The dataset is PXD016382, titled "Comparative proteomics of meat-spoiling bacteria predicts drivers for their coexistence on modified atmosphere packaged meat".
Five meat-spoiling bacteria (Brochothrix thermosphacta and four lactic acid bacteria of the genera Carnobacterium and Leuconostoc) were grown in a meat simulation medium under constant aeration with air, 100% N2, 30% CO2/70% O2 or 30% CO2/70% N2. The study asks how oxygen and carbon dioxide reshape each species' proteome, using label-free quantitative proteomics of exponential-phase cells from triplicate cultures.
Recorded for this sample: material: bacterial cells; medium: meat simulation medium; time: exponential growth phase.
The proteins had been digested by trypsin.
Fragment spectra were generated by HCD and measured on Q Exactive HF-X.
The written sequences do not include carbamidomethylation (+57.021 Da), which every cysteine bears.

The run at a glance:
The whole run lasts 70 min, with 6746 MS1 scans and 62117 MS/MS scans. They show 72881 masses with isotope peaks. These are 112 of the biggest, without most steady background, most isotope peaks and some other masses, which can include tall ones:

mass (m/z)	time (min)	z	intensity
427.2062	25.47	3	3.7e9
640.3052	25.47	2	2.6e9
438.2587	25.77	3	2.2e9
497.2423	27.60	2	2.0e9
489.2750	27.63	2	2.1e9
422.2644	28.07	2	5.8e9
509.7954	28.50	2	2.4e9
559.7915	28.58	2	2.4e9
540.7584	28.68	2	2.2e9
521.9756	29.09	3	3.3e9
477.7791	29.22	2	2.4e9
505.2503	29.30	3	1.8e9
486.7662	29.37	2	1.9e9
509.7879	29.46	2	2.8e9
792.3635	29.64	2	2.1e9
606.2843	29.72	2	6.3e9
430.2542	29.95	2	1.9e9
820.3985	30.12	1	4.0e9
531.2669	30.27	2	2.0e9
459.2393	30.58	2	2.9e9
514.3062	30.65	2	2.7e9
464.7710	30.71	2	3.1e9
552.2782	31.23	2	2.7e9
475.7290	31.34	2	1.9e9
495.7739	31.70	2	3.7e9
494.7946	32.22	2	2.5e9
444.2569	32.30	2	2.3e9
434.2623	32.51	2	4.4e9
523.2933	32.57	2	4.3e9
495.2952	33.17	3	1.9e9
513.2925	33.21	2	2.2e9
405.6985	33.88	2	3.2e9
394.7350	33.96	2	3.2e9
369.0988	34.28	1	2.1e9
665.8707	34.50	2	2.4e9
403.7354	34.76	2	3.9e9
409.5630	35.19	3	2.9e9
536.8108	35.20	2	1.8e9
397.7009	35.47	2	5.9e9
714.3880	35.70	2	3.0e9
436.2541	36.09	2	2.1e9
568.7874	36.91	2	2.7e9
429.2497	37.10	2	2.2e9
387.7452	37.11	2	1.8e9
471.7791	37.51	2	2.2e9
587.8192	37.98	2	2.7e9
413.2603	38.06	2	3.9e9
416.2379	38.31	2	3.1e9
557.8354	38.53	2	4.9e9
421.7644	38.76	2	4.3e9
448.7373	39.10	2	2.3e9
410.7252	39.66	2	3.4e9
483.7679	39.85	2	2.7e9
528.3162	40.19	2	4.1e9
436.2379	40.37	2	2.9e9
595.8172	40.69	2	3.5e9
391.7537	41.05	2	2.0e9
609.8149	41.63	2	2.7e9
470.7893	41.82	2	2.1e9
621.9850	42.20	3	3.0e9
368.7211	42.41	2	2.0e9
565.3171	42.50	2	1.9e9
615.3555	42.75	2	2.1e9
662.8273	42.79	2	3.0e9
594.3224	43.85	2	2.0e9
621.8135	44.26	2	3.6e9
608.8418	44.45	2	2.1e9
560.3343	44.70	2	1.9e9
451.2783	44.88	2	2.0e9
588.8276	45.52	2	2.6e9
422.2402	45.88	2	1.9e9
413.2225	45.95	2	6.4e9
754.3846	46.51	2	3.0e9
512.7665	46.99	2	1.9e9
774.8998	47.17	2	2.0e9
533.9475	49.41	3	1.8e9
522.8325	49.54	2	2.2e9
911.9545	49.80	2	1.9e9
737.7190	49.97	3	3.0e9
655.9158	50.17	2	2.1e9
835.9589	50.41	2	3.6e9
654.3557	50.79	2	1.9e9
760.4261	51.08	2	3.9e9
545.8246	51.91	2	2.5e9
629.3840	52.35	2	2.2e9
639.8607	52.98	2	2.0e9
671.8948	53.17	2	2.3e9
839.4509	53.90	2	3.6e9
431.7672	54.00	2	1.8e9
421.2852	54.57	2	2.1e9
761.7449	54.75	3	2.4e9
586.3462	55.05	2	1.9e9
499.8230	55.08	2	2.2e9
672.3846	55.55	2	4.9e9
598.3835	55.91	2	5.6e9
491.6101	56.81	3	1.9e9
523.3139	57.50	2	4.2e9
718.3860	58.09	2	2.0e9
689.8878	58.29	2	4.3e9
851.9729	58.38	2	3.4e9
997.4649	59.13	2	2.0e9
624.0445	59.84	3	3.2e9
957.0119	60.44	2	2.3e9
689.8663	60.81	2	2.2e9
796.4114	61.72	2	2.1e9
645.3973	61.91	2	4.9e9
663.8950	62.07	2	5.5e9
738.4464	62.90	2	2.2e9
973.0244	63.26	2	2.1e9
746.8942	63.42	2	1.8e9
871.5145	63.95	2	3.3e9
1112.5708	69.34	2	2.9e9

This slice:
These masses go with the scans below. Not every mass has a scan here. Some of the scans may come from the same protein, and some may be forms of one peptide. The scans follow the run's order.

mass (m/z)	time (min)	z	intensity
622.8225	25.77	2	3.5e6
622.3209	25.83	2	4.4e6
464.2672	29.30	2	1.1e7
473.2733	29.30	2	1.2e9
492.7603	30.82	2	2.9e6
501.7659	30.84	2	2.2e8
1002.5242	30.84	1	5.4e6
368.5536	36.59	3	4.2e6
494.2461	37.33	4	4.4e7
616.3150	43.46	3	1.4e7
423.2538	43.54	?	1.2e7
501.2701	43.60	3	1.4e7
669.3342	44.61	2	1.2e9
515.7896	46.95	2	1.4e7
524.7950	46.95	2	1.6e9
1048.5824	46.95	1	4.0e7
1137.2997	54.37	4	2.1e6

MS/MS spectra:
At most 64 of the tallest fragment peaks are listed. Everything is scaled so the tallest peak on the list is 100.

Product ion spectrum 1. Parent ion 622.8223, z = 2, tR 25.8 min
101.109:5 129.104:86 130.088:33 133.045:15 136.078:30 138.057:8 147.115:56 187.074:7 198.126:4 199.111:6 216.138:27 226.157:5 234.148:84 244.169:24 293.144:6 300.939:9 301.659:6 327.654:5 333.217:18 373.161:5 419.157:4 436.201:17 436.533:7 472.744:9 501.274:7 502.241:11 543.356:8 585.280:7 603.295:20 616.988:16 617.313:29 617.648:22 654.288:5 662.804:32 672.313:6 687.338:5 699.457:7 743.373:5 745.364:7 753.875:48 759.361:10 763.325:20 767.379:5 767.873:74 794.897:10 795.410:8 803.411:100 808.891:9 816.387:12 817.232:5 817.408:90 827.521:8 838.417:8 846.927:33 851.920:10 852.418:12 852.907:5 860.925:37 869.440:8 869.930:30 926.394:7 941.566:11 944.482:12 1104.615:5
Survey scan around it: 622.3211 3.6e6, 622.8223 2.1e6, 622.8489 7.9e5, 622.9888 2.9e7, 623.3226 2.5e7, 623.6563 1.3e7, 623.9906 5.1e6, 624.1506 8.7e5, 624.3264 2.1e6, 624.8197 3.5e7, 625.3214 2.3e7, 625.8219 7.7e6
Peak assignments:
| m/z | ion |
|---|---|
| 147.115 | y1 +K |
| 244.169 | y2 +P |
| 501.274 | y4 +QE |
| 687.338 | y6 +AD |
| 816.387 | y7 +E |
| 944.482 | y8 +K |
| 472.744 | y8++ |
| 187.074 | b2 +DA |
| 743.373 | b7 |
| 129.104 | y1-H2O |
| 130.088 | y1-NH3 |
| 226.157 | y2-H2O |
| 101.109 | imm. K |
Best candidate: DAIKEADQEPK selected as M+1 [0.90]
From: Pyruvate dehydrogenase E1 component subunit alpha (pdhA, A0A2R8A0V9)

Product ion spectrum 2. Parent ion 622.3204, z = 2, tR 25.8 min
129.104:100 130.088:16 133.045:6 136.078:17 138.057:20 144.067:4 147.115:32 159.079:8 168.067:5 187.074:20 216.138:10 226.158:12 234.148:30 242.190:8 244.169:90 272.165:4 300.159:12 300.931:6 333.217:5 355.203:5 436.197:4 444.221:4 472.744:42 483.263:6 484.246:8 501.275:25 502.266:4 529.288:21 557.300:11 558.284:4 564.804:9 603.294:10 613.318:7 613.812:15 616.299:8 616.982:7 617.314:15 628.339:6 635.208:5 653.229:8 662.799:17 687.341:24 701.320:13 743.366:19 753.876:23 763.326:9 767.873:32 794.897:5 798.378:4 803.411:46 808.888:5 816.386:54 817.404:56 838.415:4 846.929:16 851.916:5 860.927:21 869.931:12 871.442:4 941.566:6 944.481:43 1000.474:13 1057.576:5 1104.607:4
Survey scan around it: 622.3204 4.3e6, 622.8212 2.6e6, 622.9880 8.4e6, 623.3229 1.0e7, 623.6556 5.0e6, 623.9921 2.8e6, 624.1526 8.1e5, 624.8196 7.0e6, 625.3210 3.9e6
Peak assignments:
| m/z | ion |
|---|---|
| 147.115 | y1 +K |
| 244.169 | y2 +P |
| 501.275 | y4 +QE |
| 616.299 | y5 +D |
| 687.341 | y6 +A |
| 816.386 | y7 +E |
| 944.481 | y8 +K |
| 472.744 | y8++ |
| 1057.576 | y9 +I |
| 529.288 | y9++ |
| 564.804 | y10++ +A |
| 187.074 | b2 +DA |
| 300.159 | b3 +I |
| 557.300 | b5 +KE |
| 628.339 | b6 +A |
| 743.366 | b7 +D |
| 1000.474 | b9 +QE |
| 129.104 | y1-H2O |
| 130.088 | y1-NH3 |
| 226.158 | y2-H2O |
| 355.203 | y3-H2O |
| 483.263 | y4-H2O |
| 484.246 | y4-NH3 |
| 798.378 | y7-H2O |
| 159.079 | a2 |
| 272.165 | a3 |
| 613.318 | parent-H2O++ |
| 613.812 | parent-NH3++ |
| 242.190 | internal-IK |
Best candidate: DAIKEADQEPK [0.99]
From: Pyruvate dehydrogenase E1 component subunit alpha (pdhA, A0A2R8A0V9)

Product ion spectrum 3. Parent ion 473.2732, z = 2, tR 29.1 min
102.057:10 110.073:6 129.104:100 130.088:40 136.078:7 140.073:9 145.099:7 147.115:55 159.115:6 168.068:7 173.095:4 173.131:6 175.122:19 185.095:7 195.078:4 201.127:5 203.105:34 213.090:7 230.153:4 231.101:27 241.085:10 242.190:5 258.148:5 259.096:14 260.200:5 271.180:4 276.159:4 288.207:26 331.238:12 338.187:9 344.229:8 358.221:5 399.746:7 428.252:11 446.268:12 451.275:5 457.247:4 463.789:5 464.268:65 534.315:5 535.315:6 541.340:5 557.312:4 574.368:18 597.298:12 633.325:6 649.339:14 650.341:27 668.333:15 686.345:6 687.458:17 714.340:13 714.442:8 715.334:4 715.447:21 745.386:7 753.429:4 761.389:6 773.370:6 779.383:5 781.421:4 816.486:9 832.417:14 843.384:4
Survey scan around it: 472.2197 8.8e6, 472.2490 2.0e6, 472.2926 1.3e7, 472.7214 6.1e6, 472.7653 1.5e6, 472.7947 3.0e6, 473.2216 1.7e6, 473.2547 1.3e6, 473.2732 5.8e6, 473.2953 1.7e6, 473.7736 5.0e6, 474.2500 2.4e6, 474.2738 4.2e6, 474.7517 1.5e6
Peak assignments:
| m/z | ion |
|---|---|
| 147.115 | y1 +K |
| 260.200 | y2 +I |
| 331.238 | y3 +A |
| 446.268 | y4 +D |
| 574.368 | y5 +K |
| 344.229 | y6++ +I |
| 259.096 | b2 +EE |
| 686.345 | b6 |
| 129.104 | y1-H2O |
| 130.088 | y1-NH3 |
| 242.190 | y2-H2O |
| 428.252 | y4-H2O |
| 399.746 | y7-H2O++ |
| 241.085 | b2-H2O |
| 597.298 | b5-H2O |
| 668.333 | b6-H2O |
| 781.421 | b7-H2O |
| 102.057 | a1 |
| 231.101 | a2 |
| 464.268 | parent-H2O++ |
Best candidate: EEIKDAIK [0.98]
From: Pyruvate dehydrogenase E1 component subunit alpha (pdhA, A0A2R8A0V9)

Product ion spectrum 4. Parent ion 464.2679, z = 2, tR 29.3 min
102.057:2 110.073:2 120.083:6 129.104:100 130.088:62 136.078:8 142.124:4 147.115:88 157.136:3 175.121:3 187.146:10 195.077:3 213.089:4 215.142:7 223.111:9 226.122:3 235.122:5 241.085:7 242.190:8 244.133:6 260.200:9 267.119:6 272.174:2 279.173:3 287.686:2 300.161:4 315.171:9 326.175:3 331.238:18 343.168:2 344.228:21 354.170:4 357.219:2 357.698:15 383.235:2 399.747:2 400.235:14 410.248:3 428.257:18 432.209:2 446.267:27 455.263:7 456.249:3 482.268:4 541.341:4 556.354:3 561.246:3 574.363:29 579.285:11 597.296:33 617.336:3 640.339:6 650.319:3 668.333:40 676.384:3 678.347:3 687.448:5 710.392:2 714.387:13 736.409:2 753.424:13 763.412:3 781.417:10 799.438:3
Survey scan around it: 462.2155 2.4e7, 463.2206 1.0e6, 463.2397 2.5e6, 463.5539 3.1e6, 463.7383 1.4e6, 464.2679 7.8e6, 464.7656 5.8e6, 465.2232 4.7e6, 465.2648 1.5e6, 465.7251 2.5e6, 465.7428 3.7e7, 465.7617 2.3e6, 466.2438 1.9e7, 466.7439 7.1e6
Relative to scan 3, the neutral mass is about 18.01 Da lighter. The peaks in common include that scan's y1, y2, y3, y4, y5 and y6++. Moved by the same mass: scan 3's b2 to 241.085, b6 to 668.333.
Peak assignments:
| m/z | ion |
|---|---|
| 147.115 | y1 +K |
| 260.200 | y2 +I |
| 331.238 | y3 +A |
| 446.267 | y4 +D |
| 574.363 | y5 +K |
| 287.686 | y5++ |
| 687.448 | y6 +I |
| 344.228 | y6++ |
| 399.747 | y7++ +E(-18.01) |
| 241.085 | b2 +EE(-18.01) |
| 354.170 | b3 +I |
| 482.268 | b4 +K |
| 597.296 | b5 +D |
| 668.333 | b6 +A |
| 781.417 | b7 +I |
| 129.104 | y1-H2O |
| 130.088 | y1-NH3 |
| 242.190 | y2-H2O |
| 428.257 | y4-H2O |
| 556.354 | y5-H2O |
| 279.173 | y5-NH3++ |
| 579.285 | b5-H2O |
| 650.319 | b6-H2O |
| 763.412 | b7-H2O |
| 102.057 | a1 |
| 213.089 | a2 |
| 326.175 | a3 |
| 640.339 | a6 |
| 753.424 | a7 |
| 455.263 | parent-H2O++ |
| 244.133 | internal-KD |
| 300.161 | internal-DAI |
| 315.171 | internal-KDA |
| 357.219 | internal-IKD |
Best candidate: EE(-18.01)IKDAIK [0.75] / E(-18.01)EIKDAIK [0.15]
The doubt is over which residue is modified.
From: Pyruvate dehydrogenase E1 component subunit alpha (pdhA, A0A2R8A0V9)

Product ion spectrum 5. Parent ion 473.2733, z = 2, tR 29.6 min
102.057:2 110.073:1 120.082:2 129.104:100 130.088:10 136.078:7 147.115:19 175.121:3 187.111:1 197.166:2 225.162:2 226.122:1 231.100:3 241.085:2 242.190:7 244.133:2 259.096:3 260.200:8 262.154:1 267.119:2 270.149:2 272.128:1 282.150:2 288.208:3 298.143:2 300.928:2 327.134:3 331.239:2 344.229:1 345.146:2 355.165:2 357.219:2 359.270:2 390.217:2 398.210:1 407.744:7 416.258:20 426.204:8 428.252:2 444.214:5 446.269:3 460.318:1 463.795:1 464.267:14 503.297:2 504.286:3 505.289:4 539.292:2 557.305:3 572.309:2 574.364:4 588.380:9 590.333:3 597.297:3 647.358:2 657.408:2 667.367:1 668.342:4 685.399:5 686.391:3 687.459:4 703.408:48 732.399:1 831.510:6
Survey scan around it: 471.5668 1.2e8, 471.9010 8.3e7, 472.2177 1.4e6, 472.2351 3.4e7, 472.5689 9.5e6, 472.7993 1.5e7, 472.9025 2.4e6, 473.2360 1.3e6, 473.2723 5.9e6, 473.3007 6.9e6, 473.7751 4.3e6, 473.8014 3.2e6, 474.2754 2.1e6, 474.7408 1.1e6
Same precursor as scan 3 and at about the same time. Recurring here: that scan's b2, y1, y2, y3, y4, y5 and y6++.
Peak assignments:
| m/z | ion |
|---|---|
| 147.115 | y1 +K |
| 260.200 | y2 +I |
| 331.239 | y3 +A |
| 446.269 | y4 +D |
| 574.364 | y5 +K |
| 344.229 | y6++ +I |
| 259.096 | b2 +EE |
| 129.104 | y1-H2O |
| 130.088 | y1-NH3 |
| 242.190 | y2-H2O |
| 428.252 | y4-H2O |
| 241.085 | b2-H2O |
| 597.297 | b5-H2O |
| 668.342 | b6-H2O |
| 102.057 | a1 |
| 231.100 | a2 |
| 464.267 | parent-H2O++ |
Best candidate: EEIKDAIK [0.98]
From: Pyruvate dehydrogenase E1 component subunit alpha (pdhA, A0A2R8A0V9)

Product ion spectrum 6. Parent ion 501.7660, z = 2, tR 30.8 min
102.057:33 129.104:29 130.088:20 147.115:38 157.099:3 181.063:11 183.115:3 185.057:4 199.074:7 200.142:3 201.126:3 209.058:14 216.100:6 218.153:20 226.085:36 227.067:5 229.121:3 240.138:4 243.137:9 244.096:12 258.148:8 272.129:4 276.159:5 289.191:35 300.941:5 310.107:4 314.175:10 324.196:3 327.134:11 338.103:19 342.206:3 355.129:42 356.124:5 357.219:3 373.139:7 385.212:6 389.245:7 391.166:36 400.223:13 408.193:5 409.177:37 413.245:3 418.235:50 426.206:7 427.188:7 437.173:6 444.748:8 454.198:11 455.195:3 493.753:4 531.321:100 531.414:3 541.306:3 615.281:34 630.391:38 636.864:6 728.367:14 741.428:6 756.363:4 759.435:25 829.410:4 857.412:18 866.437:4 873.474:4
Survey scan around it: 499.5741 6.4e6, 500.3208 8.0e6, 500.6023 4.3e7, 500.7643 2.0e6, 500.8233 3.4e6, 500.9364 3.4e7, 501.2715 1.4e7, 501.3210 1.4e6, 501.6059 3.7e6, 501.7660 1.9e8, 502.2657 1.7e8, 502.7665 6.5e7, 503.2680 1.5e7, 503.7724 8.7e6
Peak assignments:
| m/z | ion |
|---|---|
| 147.115 | y1 +K |
| 218.153 | y2 +A |
| 289.191 | y3 +A |
| 418.235 | y4 +E |
| 531.321 | y5 +I |
| 630.391 | y6 +V |
| 759.435 | y7 +E |
| 873.474 | y8 +N |
| 244.096 | b2 +EN |
| 373.139 | b3 +E |
| 129.104 | y1-H2O |
| 130.088 | y1-NH3 |
| 200.142 | y2-H2O |
| 201.126 | y2-NH3 |
| 400.223 | y4-H2O |
| 741.428 | y7-H2O |
| 226.085 | b2-H2O |
| 227.067 | b2-NH3 |
| 355.129 | b3-H2O |
| 454.198 | b4-H2O |
| 102.057 | a1 |
| 216.100 | a2 |
| 229.121 | internal-EV |
| 243.137 | internal-IE |
| 272.129 | internal-EAA |
| 314.175 | internal-IEA |
| 324.196 | internal-EVI-H2O |
| 342.206 | internal-EVI |
| 385.212 | internal-IEAA |
| 413.245 | internal-VIEA |
Best candidate: ENEVIEAAK [0.99]
From: Pyruvate dehydrogenase E1 component subunit alpha (pdhA, A0A2R8A0V9)

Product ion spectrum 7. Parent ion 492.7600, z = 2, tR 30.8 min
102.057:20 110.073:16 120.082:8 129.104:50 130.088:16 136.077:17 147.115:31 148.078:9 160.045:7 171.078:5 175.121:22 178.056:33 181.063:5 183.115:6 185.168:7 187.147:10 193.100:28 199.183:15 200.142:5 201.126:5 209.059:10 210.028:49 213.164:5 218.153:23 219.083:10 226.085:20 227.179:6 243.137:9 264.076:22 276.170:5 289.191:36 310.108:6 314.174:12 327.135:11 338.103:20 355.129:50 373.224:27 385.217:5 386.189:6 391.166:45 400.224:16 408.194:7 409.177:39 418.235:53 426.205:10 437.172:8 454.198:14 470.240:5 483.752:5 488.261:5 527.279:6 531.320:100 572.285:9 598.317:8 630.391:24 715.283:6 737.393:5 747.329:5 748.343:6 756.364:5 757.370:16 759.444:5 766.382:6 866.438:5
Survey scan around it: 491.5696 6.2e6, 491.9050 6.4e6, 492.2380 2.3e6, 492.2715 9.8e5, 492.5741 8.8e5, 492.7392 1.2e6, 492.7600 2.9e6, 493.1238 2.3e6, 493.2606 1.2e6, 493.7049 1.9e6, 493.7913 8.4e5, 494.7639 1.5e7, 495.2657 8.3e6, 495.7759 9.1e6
Relative to scan 6, this peptide measures about 18.01 Da lighter. Recurring here: scan 6's y1, y2, y3, y4, y5 and y6. Moved by the same mass: that scan's b2 to 226.085, b3 to 355.129.
Peak assignments:
| m/z | ion |
|---|---|
| 147.115 | y1 +K |
| 218.153 | y2 +A |
| 289.191 | y3 +A |
| 418.235 | y4 +E |
| 531.320 | y5 +I |
| 630.391 | y6 +V |
| 226.085 | b2 +E(-18.01)N |
| 355.129 | b3 +E |
| 454.198 | b4 +V |
| 129.104 | y1-H2O |
| 130.088 | y1-NH3 |
| 200.142 | y2-H2O |
| 201.126 | y2-NH3 |
| 400.224 | y4-H2O |
| 209.059 | b2-NH3 |
| 338.103 | b3-NH3 |
| 437.172 | b4-NH3 |
| 327.135 | a3 |
| 426.205 | a4 |
| 483.752 | parent-H2O++ |
| 185.168 | internal-VI-CO |
| 213.164 | internal-VI |
| 243.137 | internal-IE |
| 314.174 | internal-IEA |
| 102.057 | imm. E |
Best candidate: E(-18.01)NEVIEAAK [0.85]
From: Pyruvate dehydrogenase E1 component subunit alpha (pdhA, A0A2R8A0V9)

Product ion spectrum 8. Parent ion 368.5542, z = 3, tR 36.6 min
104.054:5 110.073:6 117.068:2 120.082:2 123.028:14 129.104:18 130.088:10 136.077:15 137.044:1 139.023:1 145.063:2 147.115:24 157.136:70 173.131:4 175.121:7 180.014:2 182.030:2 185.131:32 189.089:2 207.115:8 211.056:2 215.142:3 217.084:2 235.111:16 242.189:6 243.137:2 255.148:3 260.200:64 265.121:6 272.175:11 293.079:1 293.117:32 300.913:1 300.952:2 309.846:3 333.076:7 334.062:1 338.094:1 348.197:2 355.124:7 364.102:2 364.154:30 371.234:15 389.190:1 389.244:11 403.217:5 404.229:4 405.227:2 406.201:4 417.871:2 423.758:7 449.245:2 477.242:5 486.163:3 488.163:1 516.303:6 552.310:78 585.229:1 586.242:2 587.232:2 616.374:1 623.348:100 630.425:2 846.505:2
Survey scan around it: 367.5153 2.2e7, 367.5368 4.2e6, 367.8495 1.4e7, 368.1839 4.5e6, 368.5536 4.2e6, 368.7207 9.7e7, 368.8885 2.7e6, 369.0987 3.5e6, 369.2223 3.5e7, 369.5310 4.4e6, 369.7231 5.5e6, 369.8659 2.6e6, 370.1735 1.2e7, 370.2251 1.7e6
Peak assignments: -
Best candidate: none found

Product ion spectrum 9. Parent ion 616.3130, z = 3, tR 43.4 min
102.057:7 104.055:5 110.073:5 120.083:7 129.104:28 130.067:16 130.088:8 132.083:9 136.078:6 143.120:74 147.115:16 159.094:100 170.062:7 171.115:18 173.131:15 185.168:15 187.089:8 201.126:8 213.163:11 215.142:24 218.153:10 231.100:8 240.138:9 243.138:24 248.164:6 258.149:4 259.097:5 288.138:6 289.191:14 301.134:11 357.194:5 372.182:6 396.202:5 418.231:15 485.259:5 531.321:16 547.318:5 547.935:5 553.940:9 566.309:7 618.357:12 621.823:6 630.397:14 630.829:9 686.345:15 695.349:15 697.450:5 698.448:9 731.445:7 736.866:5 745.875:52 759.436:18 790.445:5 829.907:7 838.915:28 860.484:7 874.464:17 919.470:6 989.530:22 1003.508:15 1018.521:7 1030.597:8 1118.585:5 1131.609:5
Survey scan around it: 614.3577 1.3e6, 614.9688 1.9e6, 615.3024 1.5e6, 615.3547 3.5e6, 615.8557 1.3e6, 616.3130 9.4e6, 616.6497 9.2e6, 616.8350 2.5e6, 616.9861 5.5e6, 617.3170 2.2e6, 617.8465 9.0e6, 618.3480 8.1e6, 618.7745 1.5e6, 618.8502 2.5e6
Compared with scan 6, this peptide measures about 844.40 Da heavier. The peaks in common include that scan's y1, y2, y3, y4, y5, y6 and y7.
Peak assignments:
| m/z | ion |
|---|---|
| 147.115 | y1 +K |
| 218.153 | y2 +A |
| 289.191 | y3 +A |
| 418.231 | y4 +E |
| 531.321 | y5 +I |
| 630.397 | y6 +V |
| 759.436 | y7 +E |
| 874.464 | y8 +N(+0.98) |
| 1003.508 | y9 +E |
| 1131.609 | y10 +K |
| 566.309 | y10++ |
| 630.829 | y11++ +E |
| 695.349 | y12++ +E |
| 745.875 | y13++ +T |
| 838.915 | y14++ +W |
| 171.115 | b2 +GL |
| 357.194 | b3 +W |
| 129.104 | y1-H2O |
| 130.088 | y1-NH3 |
| 201.126 | y2-NH3 |
| 621.823 | y11-H2O++ |
| 686.345 | y12-H2O++ |
| 736.866 | y13-H2O++ |
| 829.907 | y14-H2O++ |
| 143.120 | a2 |
| 185.168 | internal-VI-CO |
| 213.163 | internal-VI |
| 215.142 | internal-IE-CO |
| 231.100 | internal-TE |
| 240.138 | internal-EK-H2O |
| 243.138 | internal-IE |
| 258.149 | internal-EK |
| 259.097 | internal-EE |
| 288.138 | internal-WT |
| 102.057 | imm. E |
| 159.094 | imm. W |
Best candidate: GLWTEEKEN(+0.98)EVIEAAK [0.99]
From: Pyruvate dehydrogenase E1 component subunit alpha (pdhA, A0A2R8A0V9)

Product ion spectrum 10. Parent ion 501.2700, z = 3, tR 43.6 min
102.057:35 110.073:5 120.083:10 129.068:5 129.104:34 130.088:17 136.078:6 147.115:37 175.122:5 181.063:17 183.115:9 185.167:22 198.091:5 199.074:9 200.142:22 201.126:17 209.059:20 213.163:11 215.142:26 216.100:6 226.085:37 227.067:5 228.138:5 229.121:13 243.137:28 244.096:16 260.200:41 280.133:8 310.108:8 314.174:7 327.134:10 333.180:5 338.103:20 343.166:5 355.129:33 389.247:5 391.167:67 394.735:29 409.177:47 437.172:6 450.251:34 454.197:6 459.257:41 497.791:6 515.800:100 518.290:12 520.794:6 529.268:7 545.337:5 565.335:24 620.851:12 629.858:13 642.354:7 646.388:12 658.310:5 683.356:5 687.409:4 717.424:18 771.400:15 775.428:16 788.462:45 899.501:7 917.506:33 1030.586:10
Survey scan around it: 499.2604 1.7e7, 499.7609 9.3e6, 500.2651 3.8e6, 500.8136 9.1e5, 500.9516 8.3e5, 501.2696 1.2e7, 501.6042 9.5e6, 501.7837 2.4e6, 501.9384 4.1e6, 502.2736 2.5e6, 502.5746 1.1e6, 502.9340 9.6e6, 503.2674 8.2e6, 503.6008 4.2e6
Against scan 6, this peptide measures about 499.27 Da heavier. Shared peaks include that scan's b2 and y1. Moved by the same mass: scan 6's y2 to 717.424 (y6 here), y3 to 788.462 (y7 here), y4 to 917.506 (y8 here), y5 to 1030.586 (y9 here).
Peak assignments:
| m/z | ion |
|---|---|
| 147.115 | y1 +K |
| 260.200 | y2 +I |
| 389.247 | y3 +E |
| 518.290 | y4 +E |
| 646.388 | y5 +K |
| 717.424 | y6 +A |
| 788.462 | y7 +A |
| 394.735 | y7++ |
| 917.506 | y8 +E |
| 459.257 | y8++ |
| 1030.586 | y9 +I |
| 515.800 | y9++ |
| 565.335 | y10++ +V |
| 629.858 | y11++ +E |
| 244.096 | b2 +EN |
| 129.104 | y1-H2O |
| 130.088 | y1-NH3 |
| 899.501 | y8-H2O |
| 450.251 | y8-H2O++ |
| 620.851 | y11-H2O++ |
| 226.085 | b2-H2O |
| 227.067 | b2-NH3 |
| 355.129 | b3-H2O |
| 454.197 | b4-H2O |
| 102.057 | a1 |
| 216.100 | a2 |
| 185.167 | internal-VI-CO |
| 200.142 | internal-AK |
| 201.126 | internal-EV-CO |
| 213.163 | internal-VI |
| 215.142 | internal-IE-CO |
| 229.121 | internal-EV |
| 243.137 | internal-IE |
| 314.174 | internal-IEA |
| 343.166 | internal-NEV |
Best candidate: ENEVIEAAKEEIK [0.99]
From: Pyruvate dehydrogenase E1 component subunit alpha (pdhA, A0A2R8A0V9)

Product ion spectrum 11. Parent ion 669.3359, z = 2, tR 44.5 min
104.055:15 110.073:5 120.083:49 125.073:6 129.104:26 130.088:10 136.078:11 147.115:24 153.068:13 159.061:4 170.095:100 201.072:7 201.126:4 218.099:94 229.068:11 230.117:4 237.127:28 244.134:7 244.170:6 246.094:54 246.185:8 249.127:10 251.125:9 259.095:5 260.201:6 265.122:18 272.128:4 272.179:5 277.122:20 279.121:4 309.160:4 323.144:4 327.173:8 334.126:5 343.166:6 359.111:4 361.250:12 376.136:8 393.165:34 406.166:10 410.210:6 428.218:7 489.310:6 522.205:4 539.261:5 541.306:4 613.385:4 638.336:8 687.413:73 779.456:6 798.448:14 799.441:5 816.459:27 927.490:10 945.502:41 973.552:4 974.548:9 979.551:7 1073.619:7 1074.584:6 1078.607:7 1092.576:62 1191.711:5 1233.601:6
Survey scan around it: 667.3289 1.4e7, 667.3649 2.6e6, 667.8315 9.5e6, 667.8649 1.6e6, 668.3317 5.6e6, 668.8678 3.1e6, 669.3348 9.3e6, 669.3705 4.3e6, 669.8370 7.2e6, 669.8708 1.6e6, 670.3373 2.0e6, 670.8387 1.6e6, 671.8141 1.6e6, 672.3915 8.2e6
Peak assignments:
| m/z | ion |
|---|---|
| 147.115 | y1 +K |
| 260.201 | y2 +L |
| 361.250 | y3 +T |
| 489.310 | y4 +Q |
| 687.413 | y6 +PT |
| 816.459 | y7 +E |
| 945.502 | y8 +E |
| 1092.576 | y9 +F |
| 246.094 | b2 +NM |
| 393.165 | b3 +F |
| 522.205 | b4 +E |
| 129.104 | y1-H2O |
| 130.088 | y1-NH3 |
| 798.448 | y7-H2O |
| 927.490 | y8-H2O |
| 229.068 | b2-NH3 |
| 376.136 | b3-NH3 |
| 218.099 | a2 |
| 230.117 | internal-TQ |
| 249.127 | internal-FE-CO |
| 251.125 | internal-MF-CO |
| 259.095 | internal-EE |
| 277.122 | internal-FE |
| 279.121 | internal-MF |
| 309.160 | internal-PTQ-H2O |
| 327.173 | internal-PTQ |
| 406.166 | internal-FEE |
| 428.218 | internal-PTQT |
| 541.306 | internal-PTQTL |
| 104.055 | imm. M |
| 120.083 | imm. F |
Best candidate: NMFEEPTQTLK [0.99]
From: Pyruvate dehydrogenase E1 component subunit alpha (pdhA, A0A2R8A0V9)

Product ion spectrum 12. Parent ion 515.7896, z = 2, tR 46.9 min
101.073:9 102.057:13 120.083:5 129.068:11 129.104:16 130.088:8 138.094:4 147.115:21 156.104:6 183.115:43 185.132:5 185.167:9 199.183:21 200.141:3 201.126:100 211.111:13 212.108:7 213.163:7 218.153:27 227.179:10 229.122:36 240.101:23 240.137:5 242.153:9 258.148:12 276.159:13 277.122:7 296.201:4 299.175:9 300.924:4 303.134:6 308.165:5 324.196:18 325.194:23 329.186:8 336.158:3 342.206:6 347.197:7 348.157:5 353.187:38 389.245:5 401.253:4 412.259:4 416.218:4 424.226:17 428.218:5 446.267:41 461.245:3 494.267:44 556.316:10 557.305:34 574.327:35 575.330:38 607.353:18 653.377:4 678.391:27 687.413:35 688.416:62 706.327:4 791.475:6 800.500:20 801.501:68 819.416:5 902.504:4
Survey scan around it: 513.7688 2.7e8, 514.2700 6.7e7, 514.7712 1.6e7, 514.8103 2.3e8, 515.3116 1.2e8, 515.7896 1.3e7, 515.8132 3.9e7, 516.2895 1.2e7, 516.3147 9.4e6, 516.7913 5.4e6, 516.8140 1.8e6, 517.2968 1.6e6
Peak assignments:
| m/z | ion |
|---|---|
| 147.115 | y1 +K |
| 218.153 | y2 +A |
| 347.197 | y3 +E |
| 494.267 | y4 +F |
| 607.353 | y5 +I |
| 678.391 | y6 +A |
| 791.475 | y7 +I |
| 240.101 | b2 +(-18.01)-EQ |
| 353.187 | b3 +I |
| 424.226 | b4 +A |
| 129.104 | y1-H2O |
| 130.088 | y1-NH3 |
| 200.141 | y2-H2O |
| 201.126 | y2-NH3 |
| 329.186 | y3-H2O |
| 902.504 | y8-NH3 |
| 336.158 | b3-NH3 |
| 212.108 | a2 |
| 325.194 | a3 |
| 348.157 | internal-FEA |
| 461.245 | internal-AIFE |
| 101.073 | imm. Q |
| 102.057 | imm. E |
| 120.083 | imm. F |
Best candidate: (-18.01)-EQIAIFEAK [0.75]
From: Pyruvate dehydrogenase E1 component subunit alpha (pdhA, A0A2R8A0V9), if the peptide is right

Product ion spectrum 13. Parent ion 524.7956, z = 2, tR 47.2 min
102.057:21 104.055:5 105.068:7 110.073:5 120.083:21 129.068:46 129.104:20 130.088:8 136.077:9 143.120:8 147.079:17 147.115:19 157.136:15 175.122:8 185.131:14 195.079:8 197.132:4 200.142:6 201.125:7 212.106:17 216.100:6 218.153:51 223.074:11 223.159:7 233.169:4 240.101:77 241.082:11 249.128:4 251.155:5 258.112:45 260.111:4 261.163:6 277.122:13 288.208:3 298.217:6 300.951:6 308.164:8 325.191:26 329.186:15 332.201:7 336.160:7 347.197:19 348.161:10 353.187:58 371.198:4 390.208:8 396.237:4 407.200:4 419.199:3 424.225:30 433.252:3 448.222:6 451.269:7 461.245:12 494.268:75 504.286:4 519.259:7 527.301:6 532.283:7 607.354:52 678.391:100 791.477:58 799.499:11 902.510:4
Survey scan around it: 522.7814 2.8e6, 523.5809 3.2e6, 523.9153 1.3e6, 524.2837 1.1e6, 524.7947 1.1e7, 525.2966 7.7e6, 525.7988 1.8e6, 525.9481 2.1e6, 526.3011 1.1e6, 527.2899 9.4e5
Peak assignments:
| m/z | ion |
|---|---|
| 147.115 | y1 +K |
| 218.153 | y2 +A |
| 347.197 | y3 +E |
| 494.268 | y4 +F |
| 607.354 | y5 +I |
| 678.391 | y6 +A |
| 791.477 | y7 +I |
| 258.112 | b2 +EQ |
| 371.198 | b3 +I |
| 129.104 | y1-H2O |
| 130.088 | y1-NH3 |
| 200.142 | y2-H2O |
| 201.125 | y2-NH3 |
| 329.186 | y3-H2O |
| 902.510 | y8-NH3 |
| 451.269 | y8-H2O++ |
| 240.101 | b2-H2O |
| 241.082 | b2-NH3 |
| 353.187 | b3-H2O |
| 424.225 | b4-H2O |
| 102.057 | a1 |
| 157.136 | internal-IA-CO |
| 185.131 | internal-IA |
| 233.169 | internal-IF-CO |
| 249.128 | internal-FE-CO |
| 261.163 | internal-IF |
| 277.122 | internal-FE |
| 298.217 | internal-IAI |
| 332.201 | internal-AIF |
| 348.161 | internal-FEA |
| 390.208 | internal-IFE |
| 461.245 | internal-AIFE |
| 120.083 | imm. F |
Best candidate: EQIAIFEAK [0.99]
From: Pyruvate dehydrogenase E1 component subunit alpha (pdhA, A0A2R8A0V9)

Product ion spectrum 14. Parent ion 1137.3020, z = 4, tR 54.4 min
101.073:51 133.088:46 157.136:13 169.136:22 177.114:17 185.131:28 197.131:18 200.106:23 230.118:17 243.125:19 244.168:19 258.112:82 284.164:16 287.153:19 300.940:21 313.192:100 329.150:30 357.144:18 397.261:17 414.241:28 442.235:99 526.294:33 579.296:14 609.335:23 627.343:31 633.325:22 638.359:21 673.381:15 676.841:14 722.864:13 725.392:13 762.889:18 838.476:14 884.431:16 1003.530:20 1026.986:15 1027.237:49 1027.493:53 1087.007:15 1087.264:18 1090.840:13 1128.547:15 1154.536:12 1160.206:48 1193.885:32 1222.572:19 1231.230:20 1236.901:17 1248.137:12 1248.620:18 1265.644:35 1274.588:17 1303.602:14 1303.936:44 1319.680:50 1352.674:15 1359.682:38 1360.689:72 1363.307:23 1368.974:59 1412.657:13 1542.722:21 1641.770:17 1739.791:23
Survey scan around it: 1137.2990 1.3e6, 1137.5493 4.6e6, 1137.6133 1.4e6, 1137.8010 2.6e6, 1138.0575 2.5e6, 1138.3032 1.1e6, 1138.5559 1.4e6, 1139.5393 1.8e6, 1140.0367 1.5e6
Peak assignments: -
Best candidate: unidentified

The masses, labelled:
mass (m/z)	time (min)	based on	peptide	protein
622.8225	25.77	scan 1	DAIKEADQEPK selected as M+1	pdhA
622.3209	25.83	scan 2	DAIKEADQEPK	pdhA
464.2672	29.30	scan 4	EE(-18.01)IKDAIK (site uncertain)	pdhA
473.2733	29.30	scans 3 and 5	EEIKDAIK	pdhA
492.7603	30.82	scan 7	E(-18.01)NEVIEAAK	pdhA
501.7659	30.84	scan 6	ENEVIEAAK	pdhA
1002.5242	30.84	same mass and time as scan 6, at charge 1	ENEVIEAAK	pdhA
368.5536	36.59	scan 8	unlabelled	-
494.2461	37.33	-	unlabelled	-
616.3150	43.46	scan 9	GLWTEEKEN(+0.98)EVIEAAK	pdhA
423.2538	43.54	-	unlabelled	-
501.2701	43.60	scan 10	ENEVIEAAKEEIK	pdhA
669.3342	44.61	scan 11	NMFEEPTQTLK	pdhA
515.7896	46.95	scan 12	(-18.01)-EQIAIFEAK (uncertain)	pdhA, if the peptide is right
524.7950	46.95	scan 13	EQIAIFEAK	pdhA
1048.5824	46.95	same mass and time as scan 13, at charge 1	EQIAIFEAK	pdhA
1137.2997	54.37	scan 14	unlabelled	-

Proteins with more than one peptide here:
- Scans 1, 2, 3, 4, 5, 6, 7, 9, 10, 11 and 13: 7 peptides of Pyruvate dehydrogenase E1 component subunit alpha (pdhA, A0A2R8A0V9). These scans cover residues 309-339 and 348-367 of its 370 residues. Scan 12 may belong here too.